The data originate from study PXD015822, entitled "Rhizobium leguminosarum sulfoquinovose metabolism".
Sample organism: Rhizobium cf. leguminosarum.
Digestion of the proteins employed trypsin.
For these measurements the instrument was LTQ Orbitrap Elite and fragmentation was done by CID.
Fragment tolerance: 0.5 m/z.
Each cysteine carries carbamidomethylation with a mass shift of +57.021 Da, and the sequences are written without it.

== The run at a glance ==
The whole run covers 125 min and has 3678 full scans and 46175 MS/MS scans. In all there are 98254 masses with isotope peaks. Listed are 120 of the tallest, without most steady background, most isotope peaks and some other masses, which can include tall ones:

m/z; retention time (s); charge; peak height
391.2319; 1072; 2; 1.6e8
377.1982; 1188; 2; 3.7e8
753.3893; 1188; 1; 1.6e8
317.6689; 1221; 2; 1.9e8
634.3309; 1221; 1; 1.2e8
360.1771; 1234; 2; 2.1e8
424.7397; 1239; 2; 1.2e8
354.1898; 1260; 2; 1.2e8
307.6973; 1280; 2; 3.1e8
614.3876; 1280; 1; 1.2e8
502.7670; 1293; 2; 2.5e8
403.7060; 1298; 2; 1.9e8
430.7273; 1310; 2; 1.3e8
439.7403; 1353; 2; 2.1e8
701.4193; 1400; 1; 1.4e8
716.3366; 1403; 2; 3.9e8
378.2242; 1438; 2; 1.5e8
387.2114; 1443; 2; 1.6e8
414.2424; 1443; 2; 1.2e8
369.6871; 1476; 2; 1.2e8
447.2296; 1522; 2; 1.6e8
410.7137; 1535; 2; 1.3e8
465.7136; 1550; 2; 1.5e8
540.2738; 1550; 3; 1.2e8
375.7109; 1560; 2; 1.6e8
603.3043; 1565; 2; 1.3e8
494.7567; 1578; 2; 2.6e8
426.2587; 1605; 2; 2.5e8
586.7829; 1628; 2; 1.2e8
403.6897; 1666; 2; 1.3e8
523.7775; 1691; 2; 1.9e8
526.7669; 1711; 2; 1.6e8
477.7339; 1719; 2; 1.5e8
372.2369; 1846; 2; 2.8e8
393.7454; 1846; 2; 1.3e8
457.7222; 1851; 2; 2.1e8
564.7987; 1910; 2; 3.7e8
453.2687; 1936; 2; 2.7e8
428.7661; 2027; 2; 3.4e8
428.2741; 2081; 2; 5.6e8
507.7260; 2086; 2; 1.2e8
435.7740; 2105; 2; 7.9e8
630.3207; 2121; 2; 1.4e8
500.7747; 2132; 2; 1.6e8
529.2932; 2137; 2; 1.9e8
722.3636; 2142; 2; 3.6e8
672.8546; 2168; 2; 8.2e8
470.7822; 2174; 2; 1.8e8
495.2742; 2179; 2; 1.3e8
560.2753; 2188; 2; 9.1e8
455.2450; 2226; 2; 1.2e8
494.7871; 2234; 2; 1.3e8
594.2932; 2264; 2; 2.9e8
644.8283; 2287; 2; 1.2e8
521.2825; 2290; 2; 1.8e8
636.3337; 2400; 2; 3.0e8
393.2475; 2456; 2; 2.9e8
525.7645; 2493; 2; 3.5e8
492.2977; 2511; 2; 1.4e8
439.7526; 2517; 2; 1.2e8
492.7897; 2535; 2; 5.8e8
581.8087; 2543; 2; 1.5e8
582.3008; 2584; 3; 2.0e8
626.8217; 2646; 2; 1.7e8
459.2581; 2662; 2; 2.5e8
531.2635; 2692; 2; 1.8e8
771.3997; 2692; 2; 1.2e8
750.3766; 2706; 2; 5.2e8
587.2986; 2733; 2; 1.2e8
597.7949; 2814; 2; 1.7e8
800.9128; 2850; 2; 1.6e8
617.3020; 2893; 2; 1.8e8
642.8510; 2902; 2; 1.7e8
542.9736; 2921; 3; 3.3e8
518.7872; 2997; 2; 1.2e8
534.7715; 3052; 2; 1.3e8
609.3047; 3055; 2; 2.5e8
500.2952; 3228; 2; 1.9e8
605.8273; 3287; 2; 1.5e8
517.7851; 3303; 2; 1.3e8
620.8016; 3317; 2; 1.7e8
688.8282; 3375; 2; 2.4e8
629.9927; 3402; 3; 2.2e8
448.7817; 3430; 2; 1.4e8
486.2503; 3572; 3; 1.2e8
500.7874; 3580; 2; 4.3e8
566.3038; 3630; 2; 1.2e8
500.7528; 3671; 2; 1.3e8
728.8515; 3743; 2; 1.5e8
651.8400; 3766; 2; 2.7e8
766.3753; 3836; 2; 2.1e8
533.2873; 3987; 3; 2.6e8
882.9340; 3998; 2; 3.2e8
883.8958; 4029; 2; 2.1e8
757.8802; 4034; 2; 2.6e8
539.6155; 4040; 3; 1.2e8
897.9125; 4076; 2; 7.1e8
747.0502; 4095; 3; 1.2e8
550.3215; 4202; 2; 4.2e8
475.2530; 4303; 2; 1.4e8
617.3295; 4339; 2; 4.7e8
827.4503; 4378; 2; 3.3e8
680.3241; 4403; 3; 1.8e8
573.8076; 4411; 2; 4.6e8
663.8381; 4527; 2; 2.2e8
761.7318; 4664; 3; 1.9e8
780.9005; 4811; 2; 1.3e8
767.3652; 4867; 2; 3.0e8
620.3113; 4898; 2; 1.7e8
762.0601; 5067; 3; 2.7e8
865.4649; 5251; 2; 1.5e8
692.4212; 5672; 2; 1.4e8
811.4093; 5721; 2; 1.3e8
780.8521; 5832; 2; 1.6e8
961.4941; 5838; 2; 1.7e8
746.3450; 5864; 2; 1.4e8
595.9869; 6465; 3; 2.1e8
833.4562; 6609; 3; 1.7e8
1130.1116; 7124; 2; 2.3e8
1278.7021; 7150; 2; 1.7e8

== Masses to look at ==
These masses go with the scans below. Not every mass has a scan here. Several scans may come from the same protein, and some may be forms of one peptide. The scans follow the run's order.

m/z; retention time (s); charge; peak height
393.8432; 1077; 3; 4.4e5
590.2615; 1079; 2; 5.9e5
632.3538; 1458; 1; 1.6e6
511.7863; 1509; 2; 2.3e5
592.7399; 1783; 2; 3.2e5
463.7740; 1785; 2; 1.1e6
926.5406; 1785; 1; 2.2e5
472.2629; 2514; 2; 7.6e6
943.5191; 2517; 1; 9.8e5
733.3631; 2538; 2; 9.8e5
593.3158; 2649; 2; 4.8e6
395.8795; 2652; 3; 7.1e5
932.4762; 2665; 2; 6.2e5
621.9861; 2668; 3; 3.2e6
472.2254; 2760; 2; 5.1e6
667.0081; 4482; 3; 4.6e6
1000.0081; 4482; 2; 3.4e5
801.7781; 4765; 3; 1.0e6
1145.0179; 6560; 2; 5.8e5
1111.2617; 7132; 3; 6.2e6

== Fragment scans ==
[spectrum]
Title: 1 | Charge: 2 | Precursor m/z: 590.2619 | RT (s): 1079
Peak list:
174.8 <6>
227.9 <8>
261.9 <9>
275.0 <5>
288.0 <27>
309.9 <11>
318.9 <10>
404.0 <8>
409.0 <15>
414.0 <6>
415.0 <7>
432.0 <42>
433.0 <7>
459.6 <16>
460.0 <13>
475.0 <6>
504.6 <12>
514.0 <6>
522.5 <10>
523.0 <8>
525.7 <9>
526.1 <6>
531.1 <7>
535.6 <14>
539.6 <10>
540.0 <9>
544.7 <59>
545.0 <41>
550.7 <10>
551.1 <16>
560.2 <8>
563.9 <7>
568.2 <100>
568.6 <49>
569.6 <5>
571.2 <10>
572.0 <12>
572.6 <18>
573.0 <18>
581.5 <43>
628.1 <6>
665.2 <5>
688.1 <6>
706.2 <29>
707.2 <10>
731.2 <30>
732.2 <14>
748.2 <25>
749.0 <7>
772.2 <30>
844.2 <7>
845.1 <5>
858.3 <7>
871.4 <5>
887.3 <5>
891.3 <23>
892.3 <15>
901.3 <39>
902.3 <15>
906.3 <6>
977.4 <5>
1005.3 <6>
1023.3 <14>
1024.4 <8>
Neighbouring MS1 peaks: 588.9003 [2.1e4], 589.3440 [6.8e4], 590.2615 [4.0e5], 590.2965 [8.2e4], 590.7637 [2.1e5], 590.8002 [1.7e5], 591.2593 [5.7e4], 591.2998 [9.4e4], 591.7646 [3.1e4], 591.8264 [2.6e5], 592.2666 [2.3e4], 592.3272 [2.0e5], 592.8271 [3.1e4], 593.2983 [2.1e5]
Proposed peptide: TCGLCRPCR (confidence 99%)
Explained peaks: 174.8 is y1, 459.6 is y7++, 539.6 is y8++, 261.9 is b2, 318.9 is b3, 1005.3 is b8, 571.2 is y4-NH3, 844.2 is y6-NH3, 901.3 is y7-NH3, 404.0 is a4, 977.4 is a8, 432.0 is y3 or b4, 731.2 is b6-NH3 or y5-NH3, 748.2 is y5 or b6, 581.5 is p-H2O++, 902.3 is y7-NH3 13C

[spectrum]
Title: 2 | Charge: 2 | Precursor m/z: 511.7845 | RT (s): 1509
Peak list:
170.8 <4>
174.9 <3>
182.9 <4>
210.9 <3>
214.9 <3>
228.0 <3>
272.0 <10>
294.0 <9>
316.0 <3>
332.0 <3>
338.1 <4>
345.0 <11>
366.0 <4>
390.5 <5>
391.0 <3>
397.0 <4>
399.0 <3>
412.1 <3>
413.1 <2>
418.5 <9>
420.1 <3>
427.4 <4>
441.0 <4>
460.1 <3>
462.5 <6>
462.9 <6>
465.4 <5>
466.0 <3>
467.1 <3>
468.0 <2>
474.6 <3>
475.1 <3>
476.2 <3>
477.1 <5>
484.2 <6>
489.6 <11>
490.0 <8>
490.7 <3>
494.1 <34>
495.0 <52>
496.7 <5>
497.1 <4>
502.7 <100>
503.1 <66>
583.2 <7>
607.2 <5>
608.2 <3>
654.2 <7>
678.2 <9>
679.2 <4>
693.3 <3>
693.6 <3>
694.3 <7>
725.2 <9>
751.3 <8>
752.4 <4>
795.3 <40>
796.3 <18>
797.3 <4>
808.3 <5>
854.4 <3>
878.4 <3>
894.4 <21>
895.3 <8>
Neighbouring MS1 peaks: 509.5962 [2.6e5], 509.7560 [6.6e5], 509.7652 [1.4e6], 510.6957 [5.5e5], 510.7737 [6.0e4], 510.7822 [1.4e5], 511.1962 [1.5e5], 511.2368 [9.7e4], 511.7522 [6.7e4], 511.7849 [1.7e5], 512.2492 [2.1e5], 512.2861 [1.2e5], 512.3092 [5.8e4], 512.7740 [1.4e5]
Proposed peptide: KVTSFDVAR (confidence 85%); or another sequence or form (confidence 15%)
Explained peaks: 345.0 is y3, 460.1 is y4, 607.2 is y5, 694.3 is y6, 795.3 is y7, 894.4 is y8, 678.2 is b6, 502.7 is p-H2O++, 608.2 is y5 13C, 679.2 is b6 13C, 796.3 is y7 13C, 895.3 is y8 13C

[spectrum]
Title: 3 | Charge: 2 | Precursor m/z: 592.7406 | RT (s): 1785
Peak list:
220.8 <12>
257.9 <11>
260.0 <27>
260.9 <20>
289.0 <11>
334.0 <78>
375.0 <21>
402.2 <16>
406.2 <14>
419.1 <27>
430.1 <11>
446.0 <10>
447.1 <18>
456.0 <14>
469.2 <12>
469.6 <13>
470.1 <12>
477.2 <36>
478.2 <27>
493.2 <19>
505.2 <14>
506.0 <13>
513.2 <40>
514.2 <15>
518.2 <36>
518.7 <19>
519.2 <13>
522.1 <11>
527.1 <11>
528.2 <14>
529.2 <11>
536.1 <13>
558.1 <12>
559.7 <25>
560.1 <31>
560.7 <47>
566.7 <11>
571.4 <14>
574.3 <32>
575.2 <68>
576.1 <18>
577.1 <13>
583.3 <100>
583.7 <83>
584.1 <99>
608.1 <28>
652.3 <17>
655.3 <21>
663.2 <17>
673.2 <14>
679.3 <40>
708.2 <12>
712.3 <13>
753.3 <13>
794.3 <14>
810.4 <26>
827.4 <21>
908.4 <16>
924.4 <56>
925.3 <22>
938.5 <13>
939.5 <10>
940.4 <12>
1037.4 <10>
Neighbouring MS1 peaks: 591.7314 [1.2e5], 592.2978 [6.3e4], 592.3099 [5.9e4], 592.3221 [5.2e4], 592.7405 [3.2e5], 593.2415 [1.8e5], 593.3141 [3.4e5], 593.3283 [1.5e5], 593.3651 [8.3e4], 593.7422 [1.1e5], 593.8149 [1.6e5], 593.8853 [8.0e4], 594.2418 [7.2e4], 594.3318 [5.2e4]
Proposed peptide: MENM(+15.99)ADAMQK (confidence 45%); or MENMADAM(+15.99)QK (confidence 30%); or M(+15.99)ENMADAMQK (confidence 20%)
Positional isomers that this scan does not fully resolve.
Explained peaks, assuming the first: 406.2 is y3, 477.2 is y4, 663.2 is y6, 810.4 is y7, 924.4 is y8, 527.1 is y9++, 375.0 is b3, 522.1 is b4, 708.2 is b6, 505.2 is b4-NH3, 575.2 is b5-H2O or y5-NH3, 583.3 is p-H2O++, 925.3 is y8 13C

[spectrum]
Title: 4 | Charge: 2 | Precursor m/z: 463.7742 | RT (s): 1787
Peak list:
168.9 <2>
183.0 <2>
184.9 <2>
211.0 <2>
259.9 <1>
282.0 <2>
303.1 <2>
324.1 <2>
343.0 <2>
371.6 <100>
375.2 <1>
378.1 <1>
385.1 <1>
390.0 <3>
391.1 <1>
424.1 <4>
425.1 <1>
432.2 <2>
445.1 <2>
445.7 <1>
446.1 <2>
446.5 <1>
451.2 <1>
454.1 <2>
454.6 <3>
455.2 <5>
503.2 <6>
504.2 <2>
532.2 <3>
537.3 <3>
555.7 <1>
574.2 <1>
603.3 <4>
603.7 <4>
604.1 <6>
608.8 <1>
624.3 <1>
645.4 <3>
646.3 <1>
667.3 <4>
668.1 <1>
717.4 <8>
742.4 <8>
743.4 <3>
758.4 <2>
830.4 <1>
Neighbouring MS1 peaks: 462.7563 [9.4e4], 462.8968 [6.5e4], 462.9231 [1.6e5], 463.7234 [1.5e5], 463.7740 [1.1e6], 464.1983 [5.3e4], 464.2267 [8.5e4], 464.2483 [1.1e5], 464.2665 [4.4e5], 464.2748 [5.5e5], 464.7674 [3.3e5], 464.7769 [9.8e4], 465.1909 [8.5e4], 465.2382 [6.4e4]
Proposed peptide: ALPAAISQR (confidence 99%)
Explained peaks: 390.0 is y3, 503.2 is y4, 645.4 is y6, 742.4 is y7, 371.6 is y7++, 282.0 is b3, 424.1 is b5, 537.3 is b6, 454.6 is p-H2O++, 425.1 is b5 13C, 504.2 is y4 13C, 646.3 is y6 13C, 743.4 is y7 13C

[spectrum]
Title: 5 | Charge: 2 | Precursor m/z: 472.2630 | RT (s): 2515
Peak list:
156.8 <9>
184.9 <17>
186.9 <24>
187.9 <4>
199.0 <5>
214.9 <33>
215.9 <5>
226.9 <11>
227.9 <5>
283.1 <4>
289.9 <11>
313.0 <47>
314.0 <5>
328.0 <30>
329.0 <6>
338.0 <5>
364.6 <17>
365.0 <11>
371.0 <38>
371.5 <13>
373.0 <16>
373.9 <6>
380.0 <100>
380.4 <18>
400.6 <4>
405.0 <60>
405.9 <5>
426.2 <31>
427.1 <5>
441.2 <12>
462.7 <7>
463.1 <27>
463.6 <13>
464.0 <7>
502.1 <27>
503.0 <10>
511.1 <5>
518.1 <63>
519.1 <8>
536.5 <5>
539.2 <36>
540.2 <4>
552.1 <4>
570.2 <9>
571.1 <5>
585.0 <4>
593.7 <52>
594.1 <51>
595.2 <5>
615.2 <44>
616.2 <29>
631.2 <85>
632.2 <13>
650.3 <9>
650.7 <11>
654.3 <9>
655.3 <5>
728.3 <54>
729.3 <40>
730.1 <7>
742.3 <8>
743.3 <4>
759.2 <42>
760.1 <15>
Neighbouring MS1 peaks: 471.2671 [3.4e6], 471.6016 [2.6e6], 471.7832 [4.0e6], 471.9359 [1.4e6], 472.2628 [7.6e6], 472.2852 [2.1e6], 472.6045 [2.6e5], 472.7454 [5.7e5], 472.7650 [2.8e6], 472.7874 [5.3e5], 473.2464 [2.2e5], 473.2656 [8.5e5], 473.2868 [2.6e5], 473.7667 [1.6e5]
Proposed peptide: ALQLIDDR (confidence 95%)
Explained peaks: 289.9 is y2, 405.0 is y3, 518.1 is y4, 631.2 is y5, 759.2 is y6, 380.0 is y6++, 184.9 is b2, 313.0 is b3, 426.2 is b4, 539.2 is b5, 654.3 is b6, 742.3 is y6-NH3, 463.1 is p-H2O++, 405.9 is y3 13C, 427.1 is b4 13C, 519.1 is y4 13C, 540.2 is b5 13C, 632.2 is y5 13C, 655.3 is b6 13C, 743.3 is y6-NH3 13C, 760.1 is y6 13C

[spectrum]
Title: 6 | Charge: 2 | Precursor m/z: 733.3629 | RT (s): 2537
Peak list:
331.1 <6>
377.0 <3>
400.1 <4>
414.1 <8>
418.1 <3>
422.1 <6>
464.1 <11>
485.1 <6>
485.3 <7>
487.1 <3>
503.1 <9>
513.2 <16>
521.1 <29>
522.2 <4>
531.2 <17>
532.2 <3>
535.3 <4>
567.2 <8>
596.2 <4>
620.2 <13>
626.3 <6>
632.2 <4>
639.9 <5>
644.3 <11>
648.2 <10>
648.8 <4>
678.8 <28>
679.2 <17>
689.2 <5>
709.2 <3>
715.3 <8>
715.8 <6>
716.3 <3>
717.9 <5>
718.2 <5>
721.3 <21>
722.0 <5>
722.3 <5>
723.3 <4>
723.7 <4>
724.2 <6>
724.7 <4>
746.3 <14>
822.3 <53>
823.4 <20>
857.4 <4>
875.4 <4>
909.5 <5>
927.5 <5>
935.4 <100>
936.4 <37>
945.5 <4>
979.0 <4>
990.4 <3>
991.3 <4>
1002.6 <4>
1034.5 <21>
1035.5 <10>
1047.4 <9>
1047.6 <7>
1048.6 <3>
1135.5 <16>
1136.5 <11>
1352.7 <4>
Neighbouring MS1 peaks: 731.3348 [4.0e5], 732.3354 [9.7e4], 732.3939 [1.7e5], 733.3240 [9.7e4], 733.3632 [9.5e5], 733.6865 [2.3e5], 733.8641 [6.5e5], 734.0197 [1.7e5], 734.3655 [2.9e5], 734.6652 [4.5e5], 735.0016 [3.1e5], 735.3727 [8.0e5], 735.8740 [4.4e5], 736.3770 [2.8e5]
Proposed peptide: IGCTVITTVGSDDK (confidence 99%)
Explained peaks: 377.0 is y3, 464.1 is y4, 521.1 is y5, 620.2 is y6, 721.3 is y7, 822.3 is y8, 935.4 is y9, 1034.5 is y10, 1135.5 is y11, 648.2 is y12++, 1352.7 is y13, 331.1 is b3, 531.2 is b5, 644.3 is b6, 945.5 is b9, 1002.6 is b10, 414.1 is b4-H2O, 513.2 is b5-H2O, 626.3 is b6-H2O, 927.5 is b9-H2O, 503.1 is y5-H2O or a5, 522.2 is y5 13C, 532.2 is b5 13C, 823.4 is y8 13C, 936.4 is y9 13C, 1035.5 is y10 13C, 1136.5 is y11 13C

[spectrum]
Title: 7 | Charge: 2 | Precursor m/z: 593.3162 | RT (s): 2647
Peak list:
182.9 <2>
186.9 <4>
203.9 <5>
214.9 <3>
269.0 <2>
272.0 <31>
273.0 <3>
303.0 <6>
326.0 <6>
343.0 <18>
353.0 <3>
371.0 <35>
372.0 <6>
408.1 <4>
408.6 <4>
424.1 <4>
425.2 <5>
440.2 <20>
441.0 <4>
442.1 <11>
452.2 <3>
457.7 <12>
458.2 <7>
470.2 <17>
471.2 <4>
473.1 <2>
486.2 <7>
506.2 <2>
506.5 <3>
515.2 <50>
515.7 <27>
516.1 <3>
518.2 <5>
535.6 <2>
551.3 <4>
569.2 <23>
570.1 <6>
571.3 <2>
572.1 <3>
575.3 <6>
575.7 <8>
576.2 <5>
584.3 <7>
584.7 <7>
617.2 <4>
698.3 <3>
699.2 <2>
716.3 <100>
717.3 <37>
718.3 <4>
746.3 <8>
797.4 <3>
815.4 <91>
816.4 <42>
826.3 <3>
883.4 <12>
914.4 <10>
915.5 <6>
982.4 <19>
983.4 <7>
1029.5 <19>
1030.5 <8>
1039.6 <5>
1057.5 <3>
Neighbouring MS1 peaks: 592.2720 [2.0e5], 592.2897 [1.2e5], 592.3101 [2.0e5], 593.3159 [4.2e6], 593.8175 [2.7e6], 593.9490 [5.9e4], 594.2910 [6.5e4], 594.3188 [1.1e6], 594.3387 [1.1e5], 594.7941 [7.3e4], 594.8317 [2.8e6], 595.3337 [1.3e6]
Proposed peptide: GVDVVFEHVGK (confidence 99%)
Explained peaks: 203.9 is y2, 303.0 is y3, 440.2 is y4, 569.2 is y5, 716.3 is y6, 815.4 is y7, 914.4 is y8, 457.7 is y8++, 1029.5 is y9, 515.2 is y9++, 272.0 is b3, 371.0 is b4, 470.2 is b5, 617.2 is b6, 746.3 is b7, 883.4 is b8, 982.4 is b9, 1039.6 is b10, 551.3 is y5-H2O, 698.3 is y6-H2O, 797.4 is y7-H2O, 353.0 is b4-H2O, 452.2 is b5-H2O, 343.0 is a4, 442.1 is b8++ or a5, 584.3 is p-H2O++, 372.0 is b4 13C, 441.0 is y4 13C, 471.2 is b5 13C, 570.1 is y5 13C, 717.3 is y6 13C, 816.4 is y7 13C, 915.5 is y8 13C, 983.4 is b9 13C, 1030.5 is y9 13C

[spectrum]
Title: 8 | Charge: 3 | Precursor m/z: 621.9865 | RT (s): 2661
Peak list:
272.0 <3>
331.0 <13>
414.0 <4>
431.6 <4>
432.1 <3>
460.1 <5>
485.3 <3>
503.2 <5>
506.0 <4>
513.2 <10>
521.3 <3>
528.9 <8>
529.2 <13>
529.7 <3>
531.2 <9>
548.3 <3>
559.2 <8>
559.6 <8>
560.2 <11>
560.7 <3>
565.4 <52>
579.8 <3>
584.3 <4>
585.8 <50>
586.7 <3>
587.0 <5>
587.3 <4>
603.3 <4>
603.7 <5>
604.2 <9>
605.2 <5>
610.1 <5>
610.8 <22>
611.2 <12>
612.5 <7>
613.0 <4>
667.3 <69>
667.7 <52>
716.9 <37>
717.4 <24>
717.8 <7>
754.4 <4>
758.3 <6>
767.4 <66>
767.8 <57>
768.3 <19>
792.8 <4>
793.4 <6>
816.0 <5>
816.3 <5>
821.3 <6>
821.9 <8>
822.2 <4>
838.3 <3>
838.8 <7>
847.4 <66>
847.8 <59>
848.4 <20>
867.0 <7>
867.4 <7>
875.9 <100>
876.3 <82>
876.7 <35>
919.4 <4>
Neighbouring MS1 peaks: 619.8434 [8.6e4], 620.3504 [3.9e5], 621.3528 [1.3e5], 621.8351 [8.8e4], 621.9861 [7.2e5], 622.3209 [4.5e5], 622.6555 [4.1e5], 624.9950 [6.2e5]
Compared with scan 6, the neutral mass is about 398.23 Da heavier. The peaks in common include scan 6's b5. Shifted by that mass, divided by the ion's charge: scan 6's y5 to 919.4 (y8 here), y12++ to 847.4 (y15++ here).
Proposed peptide: IGCTVITTVGSDDKIER (confidence 99%)
Explained peaks: 919.4 is y8, 560.2 is y10++, 610.8 is y11++, 667.3 is y12++, 716.9 is y13++, 767.4 is y14++, 847.4 is y15++, 565.4 is y15+++, 875.9 is y16++, 531.2 is b5, 513.2 is b5-H2O, 331.0 is b3 or y5++

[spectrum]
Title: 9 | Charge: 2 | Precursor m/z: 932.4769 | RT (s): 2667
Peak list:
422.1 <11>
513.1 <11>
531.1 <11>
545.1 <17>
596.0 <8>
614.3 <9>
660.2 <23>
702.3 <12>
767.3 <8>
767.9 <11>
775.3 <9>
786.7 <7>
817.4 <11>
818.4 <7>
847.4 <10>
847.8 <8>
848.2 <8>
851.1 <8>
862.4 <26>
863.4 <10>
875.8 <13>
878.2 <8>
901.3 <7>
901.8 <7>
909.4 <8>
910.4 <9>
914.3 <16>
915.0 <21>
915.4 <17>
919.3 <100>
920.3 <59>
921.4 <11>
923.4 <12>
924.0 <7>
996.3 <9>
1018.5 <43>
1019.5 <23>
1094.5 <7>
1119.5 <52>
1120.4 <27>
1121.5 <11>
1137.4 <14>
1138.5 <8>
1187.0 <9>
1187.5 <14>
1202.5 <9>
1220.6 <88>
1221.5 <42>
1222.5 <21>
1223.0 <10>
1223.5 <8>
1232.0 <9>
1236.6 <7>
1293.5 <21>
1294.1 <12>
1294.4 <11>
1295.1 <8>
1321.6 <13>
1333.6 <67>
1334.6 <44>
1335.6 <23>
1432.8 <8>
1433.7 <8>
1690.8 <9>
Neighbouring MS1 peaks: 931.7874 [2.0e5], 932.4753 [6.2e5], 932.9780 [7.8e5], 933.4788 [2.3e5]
Same neutral mass as scan 8, in a different charge state and at about the same time. Shared peaks include that scan's b5, y8, y14++, y15++ and y16++.
Proposed peptide: IGCTVITTVGSDDKIER (confidence 99%)
Explained peaks: 660.2 is y5, 775.3 is y6, 862.4 is y7, 919.3 is y8, 1018.5 is y9, 1119.5 is y10, 1220.6 is y11, 1333.6 is y12, 1432.8 is y13, 767.9 is y14++, 847.4 is y15++, 875.8 is y16++, 531.1 is b5, 901.3 is y8-H2O, 513.1 is b5-H2O, 923.4 is p-H2O++, 863.4 is y7 13C, 920.3 is y8 13C, 1019.5 is y9 13C, 1120.4 is y10 13C, 1221.5 is y11 13C, 1334.6 is y12 13C, 1433.7 is y13 13C

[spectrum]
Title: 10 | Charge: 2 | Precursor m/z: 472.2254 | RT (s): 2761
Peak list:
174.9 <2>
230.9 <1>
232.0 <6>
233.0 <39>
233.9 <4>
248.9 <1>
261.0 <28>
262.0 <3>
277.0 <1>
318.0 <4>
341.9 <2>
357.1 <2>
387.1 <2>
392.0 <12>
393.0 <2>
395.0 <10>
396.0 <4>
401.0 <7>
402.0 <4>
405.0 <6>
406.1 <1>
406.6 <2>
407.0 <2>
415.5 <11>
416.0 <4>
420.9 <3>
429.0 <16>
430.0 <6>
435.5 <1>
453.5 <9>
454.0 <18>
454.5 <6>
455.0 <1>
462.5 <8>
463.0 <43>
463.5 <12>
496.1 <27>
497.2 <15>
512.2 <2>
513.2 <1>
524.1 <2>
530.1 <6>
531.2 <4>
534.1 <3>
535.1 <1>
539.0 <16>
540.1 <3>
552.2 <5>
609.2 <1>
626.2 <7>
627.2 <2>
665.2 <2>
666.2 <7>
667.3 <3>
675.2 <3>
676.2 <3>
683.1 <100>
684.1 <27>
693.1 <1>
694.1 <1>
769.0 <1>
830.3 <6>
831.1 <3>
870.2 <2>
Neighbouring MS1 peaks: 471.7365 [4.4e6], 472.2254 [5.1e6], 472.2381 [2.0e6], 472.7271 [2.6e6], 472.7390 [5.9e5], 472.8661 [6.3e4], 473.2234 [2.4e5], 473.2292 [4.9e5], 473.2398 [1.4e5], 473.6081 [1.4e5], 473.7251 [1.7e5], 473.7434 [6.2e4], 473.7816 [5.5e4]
Proposed peptide: LFGSFGCR (confidence 99%)
Explained peaks: 392.0 is y3, 539.0 is y4, 626.2 is y5, 683.1 is y6, 830.3 is y7, 415.5 is y7++, 261.0 is b2, 405.0 is b4, 552.2 is b5, 666.2 is y6-NH3, 387.1 is b4-H2O, 534.1 is b5-H2O, 233.0 is a2, 524.1 is a5, 463.0 is p-H2O++, 393.0 is y3 13C, 406.1 is b4 13C, 535.1 is b5-H2O 13C, 540.1 is y4 13C, 627.2 is y5 13C, 667.3 is y6-NH3 13C, 684.1 is y6 13C, 831.1 is y7 13C

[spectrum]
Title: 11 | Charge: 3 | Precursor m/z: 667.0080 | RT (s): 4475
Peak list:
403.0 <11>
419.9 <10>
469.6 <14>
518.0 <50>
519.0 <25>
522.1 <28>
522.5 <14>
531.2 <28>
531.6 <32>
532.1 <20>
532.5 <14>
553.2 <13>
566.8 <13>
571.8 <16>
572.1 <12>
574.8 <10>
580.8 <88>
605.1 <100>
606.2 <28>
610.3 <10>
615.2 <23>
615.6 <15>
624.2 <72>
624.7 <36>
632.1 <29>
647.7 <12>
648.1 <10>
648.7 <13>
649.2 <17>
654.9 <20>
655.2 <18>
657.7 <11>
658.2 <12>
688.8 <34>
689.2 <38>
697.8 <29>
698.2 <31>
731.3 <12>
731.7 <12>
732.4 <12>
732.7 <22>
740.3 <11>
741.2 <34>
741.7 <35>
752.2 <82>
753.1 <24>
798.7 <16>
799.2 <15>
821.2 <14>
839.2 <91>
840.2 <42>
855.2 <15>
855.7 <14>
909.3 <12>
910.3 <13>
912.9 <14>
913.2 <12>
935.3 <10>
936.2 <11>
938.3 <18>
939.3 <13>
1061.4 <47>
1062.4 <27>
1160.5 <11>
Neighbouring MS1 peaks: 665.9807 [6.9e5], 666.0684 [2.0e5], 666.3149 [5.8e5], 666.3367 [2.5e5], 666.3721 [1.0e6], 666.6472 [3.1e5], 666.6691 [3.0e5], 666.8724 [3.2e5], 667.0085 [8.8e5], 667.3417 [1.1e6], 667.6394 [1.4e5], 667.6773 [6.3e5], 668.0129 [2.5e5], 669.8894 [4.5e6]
Proposed peptide: GLVHPVIDTEVSFSDIDR (confidence 90%)
Explained peaks: 403.0 is y3, 518.0 is y4, 605.1 is y5, 752.2 is y6, 839.2 is y7, 938.3 is y8, 469.6 is y8++, 1061.4 is b10, 531.6 is b10++, 1160.5 is b11, 580.8 is b11++, 624.2 is b12++, 697.8 is b13++, 741.7 is b14++, 798.7 is b15++, 855.2 is b16++, 912.9 is b17++, 821.2 is y7-H2O, 615.2 is b12-H2O++, 688.8 is b13-H2O++, 606.2 is y5 13C, 753.1 is y6 13C, 840.2 is y7 13C, 939.3 is y8 13C, 1062.4 is b10 13C

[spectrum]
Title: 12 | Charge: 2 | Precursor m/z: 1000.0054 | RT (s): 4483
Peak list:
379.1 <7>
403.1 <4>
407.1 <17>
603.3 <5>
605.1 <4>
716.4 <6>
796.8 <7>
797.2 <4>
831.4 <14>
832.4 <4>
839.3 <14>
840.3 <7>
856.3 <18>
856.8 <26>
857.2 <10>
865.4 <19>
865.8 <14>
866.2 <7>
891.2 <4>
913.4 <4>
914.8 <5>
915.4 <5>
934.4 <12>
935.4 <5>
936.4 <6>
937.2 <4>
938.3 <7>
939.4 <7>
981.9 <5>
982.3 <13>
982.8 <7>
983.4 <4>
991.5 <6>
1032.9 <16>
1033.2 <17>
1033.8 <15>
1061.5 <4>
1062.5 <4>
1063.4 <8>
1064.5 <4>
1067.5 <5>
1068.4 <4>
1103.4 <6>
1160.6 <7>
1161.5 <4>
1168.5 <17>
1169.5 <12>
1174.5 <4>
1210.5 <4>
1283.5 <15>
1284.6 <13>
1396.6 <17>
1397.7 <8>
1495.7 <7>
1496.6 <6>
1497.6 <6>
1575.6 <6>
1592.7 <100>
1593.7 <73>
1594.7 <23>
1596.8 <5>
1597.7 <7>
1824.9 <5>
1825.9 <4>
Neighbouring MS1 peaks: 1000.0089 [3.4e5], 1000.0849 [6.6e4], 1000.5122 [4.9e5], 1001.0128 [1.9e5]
The same neutral mass as scan 11, at another charge and at about the same time. Recurring here: scan 11's b10, b11, y3, y5, y7 and y8.
Proposed peptide: GLVHPVIDTEVSFSDIDR (confidence 99%)
Explained peaks: 403.1 is y3, 605.1 is y5, 839.3 is y7, 938.3 is y8, 1067.5 is y9, 1168.5 is y10, 1283.5 is y11, 1396.6 is y12, 1495.7 is y13, 1592.7 is y14, 796.8 is y14++, 865.4 is y15++, 914.8 is y16++, 407.1 is b4, 603.3 is b6, 716.4 is b7, 831.4 is b8, 1061.5 is b10, 1160.6 is b11, 1596.8 is b15, 1824.9 is b17, 1575.6 is y14-NH3, 856.3 is y15-H2O++, 379.1 is a4, 832.4 is b8 13C, 840.3 is y7 13C, 1068.4 is y9 13C, 1161.5 is b11 13C, 1169.5 is y10 13C, 1284.6 is y11 13C, 1397.7 is y12 13C, 1496.6 is y13 13C, 1593.7 is y14 13C, 1825.9 is b17 13C

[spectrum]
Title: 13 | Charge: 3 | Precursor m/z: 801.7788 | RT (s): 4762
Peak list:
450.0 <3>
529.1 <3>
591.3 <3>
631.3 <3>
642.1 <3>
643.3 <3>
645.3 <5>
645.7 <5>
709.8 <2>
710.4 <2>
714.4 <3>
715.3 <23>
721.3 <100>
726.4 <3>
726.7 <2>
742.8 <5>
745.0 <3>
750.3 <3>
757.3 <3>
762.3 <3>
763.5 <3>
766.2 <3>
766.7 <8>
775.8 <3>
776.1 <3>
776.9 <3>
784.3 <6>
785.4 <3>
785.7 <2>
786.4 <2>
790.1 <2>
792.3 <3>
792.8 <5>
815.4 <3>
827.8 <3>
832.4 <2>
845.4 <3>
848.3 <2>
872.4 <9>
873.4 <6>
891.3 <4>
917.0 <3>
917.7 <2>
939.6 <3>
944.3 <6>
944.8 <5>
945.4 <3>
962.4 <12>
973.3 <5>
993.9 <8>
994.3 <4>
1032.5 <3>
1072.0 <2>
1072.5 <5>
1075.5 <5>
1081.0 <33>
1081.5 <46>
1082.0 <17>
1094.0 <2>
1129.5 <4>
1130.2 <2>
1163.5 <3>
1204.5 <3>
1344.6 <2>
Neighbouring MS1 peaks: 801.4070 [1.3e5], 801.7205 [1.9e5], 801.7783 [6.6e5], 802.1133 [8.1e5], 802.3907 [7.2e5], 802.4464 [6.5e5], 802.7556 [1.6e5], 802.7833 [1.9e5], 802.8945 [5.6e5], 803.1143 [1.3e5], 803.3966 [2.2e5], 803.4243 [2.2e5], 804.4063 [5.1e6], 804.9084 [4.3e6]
Proposed peptide: LEPGETILVHAGGSGIGTAAIQLAK (confidence 99%)
Explained peaks: 643.3 is y6, 714.4 is y7, 815.4 is y8, 872.4 is y9, 726.4 is y16++, 776.1 is y17++, 832.4 is y18++, 939.6 is y20++, 1032.5 is y22++, 1081.5 is y23++, 721.3 is y23+++, 766.7 is b16++, 845.4 is b18++, 715.3 is y23-H2O+++, 873.4 is y9 13C

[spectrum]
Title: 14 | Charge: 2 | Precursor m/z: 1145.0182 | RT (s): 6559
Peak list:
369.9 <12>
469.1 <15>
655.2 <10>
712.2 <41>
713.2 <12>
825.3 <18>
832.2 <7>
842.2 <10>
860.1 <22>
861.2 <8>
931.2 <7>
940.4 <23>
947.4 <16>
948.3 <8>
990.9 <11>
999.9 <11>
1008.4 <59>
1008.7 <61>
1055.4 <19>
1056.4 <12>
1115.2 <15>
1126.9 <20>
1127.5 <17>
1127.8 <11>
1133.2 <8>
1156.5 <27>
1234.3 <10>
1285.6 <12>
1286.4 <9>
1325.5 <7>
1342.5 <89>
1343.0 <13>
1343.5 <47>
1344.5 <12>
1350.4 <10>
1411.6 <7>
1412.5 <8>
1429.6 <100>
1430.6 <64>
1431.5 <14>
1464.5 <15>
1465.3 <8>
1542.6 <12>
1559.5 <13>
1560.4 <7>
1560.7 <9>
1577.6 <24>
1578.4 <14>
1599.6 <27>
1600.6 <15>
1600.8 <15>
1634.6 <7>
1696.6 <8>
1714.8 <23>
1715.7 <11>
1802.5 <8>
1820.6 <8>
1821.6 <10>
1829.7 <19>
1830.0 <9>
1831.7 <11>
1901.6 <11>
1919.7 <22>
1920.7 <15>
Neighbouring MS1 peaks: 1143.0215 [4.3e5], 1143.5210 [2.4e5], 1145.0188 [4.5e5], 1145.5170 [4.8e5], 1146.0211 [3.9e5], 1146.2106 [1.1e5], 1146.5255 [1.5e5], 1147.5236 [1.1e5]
Proposed peptide: none found

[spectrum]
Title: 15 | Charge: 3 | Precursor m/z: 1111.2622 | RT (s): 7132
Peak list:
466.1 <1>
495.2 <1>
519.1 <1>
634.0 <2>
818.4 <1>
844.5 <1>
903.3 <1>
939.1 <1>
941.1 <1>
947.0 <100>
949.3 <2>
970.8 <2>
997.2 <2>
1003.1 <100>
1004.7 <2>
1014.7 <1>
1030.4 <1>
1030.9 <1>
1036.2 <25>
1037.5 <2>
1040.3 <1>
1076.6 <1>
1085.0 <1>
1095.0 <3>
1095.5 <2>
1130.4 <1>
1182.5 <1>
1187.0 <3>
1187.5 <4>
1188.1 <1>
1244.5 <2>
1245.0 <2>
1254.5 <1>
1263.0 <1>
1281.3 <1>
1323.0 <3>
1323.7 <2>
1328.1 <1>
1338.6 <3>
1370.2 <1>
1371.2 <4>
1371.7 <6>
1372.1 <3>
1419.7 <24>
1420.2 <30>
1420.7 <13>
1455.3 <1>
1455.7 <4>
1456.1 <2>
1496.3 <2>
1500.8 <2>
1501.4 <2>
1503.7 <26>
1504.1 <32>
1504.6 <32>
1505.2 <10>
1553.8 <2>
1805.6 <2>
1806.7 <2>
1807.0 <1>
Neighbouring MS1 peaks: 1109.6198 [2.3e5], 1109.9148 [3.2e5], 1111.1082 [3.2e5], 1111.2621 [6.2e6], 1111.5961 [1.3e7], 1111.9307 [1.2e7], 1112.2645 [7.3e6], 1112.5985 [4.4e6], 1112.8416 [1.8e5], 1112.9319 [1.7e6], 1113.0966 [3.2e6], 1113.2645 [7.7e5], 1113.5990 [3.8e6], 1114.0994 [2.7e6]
Proposed peptide: LLVPAPPGVDAIGAALAPVTFGTVEHMLFDNAK (confidence 90%)
Explained peaks: 1095.0 is y21++, 1187.5 is y23++, 1245.0 is y24++, 1323.0 is y26++, 1371.7 is y27++, 1420.2 is y28++, 947.0 is y28+++, 1504.1 is y30++, 1003.1 is y30+++, 1036.2 is y31+++, 1500.8 is b30++

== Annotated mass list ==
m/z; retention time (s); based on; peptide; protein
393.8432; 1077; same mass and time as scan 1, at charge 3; TCGLCRPCR; Zinc-binding dehydrogenase (A0A7K3VJI8)
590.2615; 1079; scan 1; TCGLCRPCR; Zinc-binding dehydrogenase (A0A7K3VJI8)
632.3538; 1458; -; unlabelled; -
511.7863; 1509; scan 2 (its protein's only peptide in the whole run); KVTSFDVAR; LacI family transcriptional regulator (A0A179BWZ7) (rests on one peptide)
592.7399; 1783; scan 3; MENM(+15.99)ADAMQK (site uncertain); Zinc-binding dehydrogenase (A0A7K3VJI8)
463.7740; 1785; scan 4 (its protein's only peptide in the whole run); ALPAAISQR; Uncharacterized protein (A0A1B1CA59) (rests on one peptide)
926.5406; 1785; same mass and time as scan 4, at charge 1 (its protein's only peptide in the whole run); ALPAAISQR; Uncharacterized protein (A0A1B1CA59) (rests on one peptide)
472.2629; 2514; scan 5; ALQLIDDR; Zinc-binding dehydrogenase (A0A7K3VJI8)
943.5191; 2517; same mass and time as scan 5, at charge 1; ALQLIDDR; Zinc-binding dehydrogenase (A0A7K3VJI8)
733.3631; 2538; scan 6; IGCTVITTVGSDDK; Zinc-binding dehydrogenase (A0A7K3VJI8)
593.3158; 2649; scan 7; GVDVVFEHVGK; Zinc-binding dehydrogenase (A0A7K3VJI8)
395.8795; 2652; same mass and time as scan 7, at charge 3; GVDVVFEHVGK; Zinc-binding dehydrogenase (A0A7K3VJI8)
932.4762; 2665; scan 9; IGCTVITTVGSDDKIER; Zinc-binding dehydrogenase (A0A7K3VJI8)
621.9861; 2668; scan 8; IGCTVITTVGSDDKIER; Zinc-binding dehydrogenase (A0A7K3VJI8)
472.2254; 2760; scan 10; LFGSFGCR; Zinc-binding dehydrogenase (A0A7K3VJI8)
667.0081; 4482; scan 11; GLVHPVIDTEVSFSDIDR; Zinc-binding dehydrogenase (A0A7K3VJI8)
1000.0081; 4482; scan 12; GLVHPVIDTEVSFSDIDR; Zinc-binding dehydrogenase (A0A7K3VJI8)
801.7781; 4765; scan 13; LEPGETILVHAGGSGIGTAAIQLAK; Zinc-binding dehydrogenase (A0A7K3VJI8)
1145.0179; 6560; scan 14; unlabelled; -
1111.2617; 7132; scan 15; LLVPAPPGVDAIGAALAPVTFGTVEHMLFDNAK; Zinc-binding dehydrogenase (A0A7K3VJI8)

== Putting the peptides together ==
- Scans 1, 3, 5, 6, 7, 8, 9, 10, 11, 12, 13 and 15: 10 peptides of Zinc-binding dehydrogenase (GR257_19460, A0A7K3VJI8, Rhizobium leguminosarum). These scans cover residues 3-10, 90-98, 130-187, 189-205, 234-244, 285-302 and 306-323 of its 342 residues.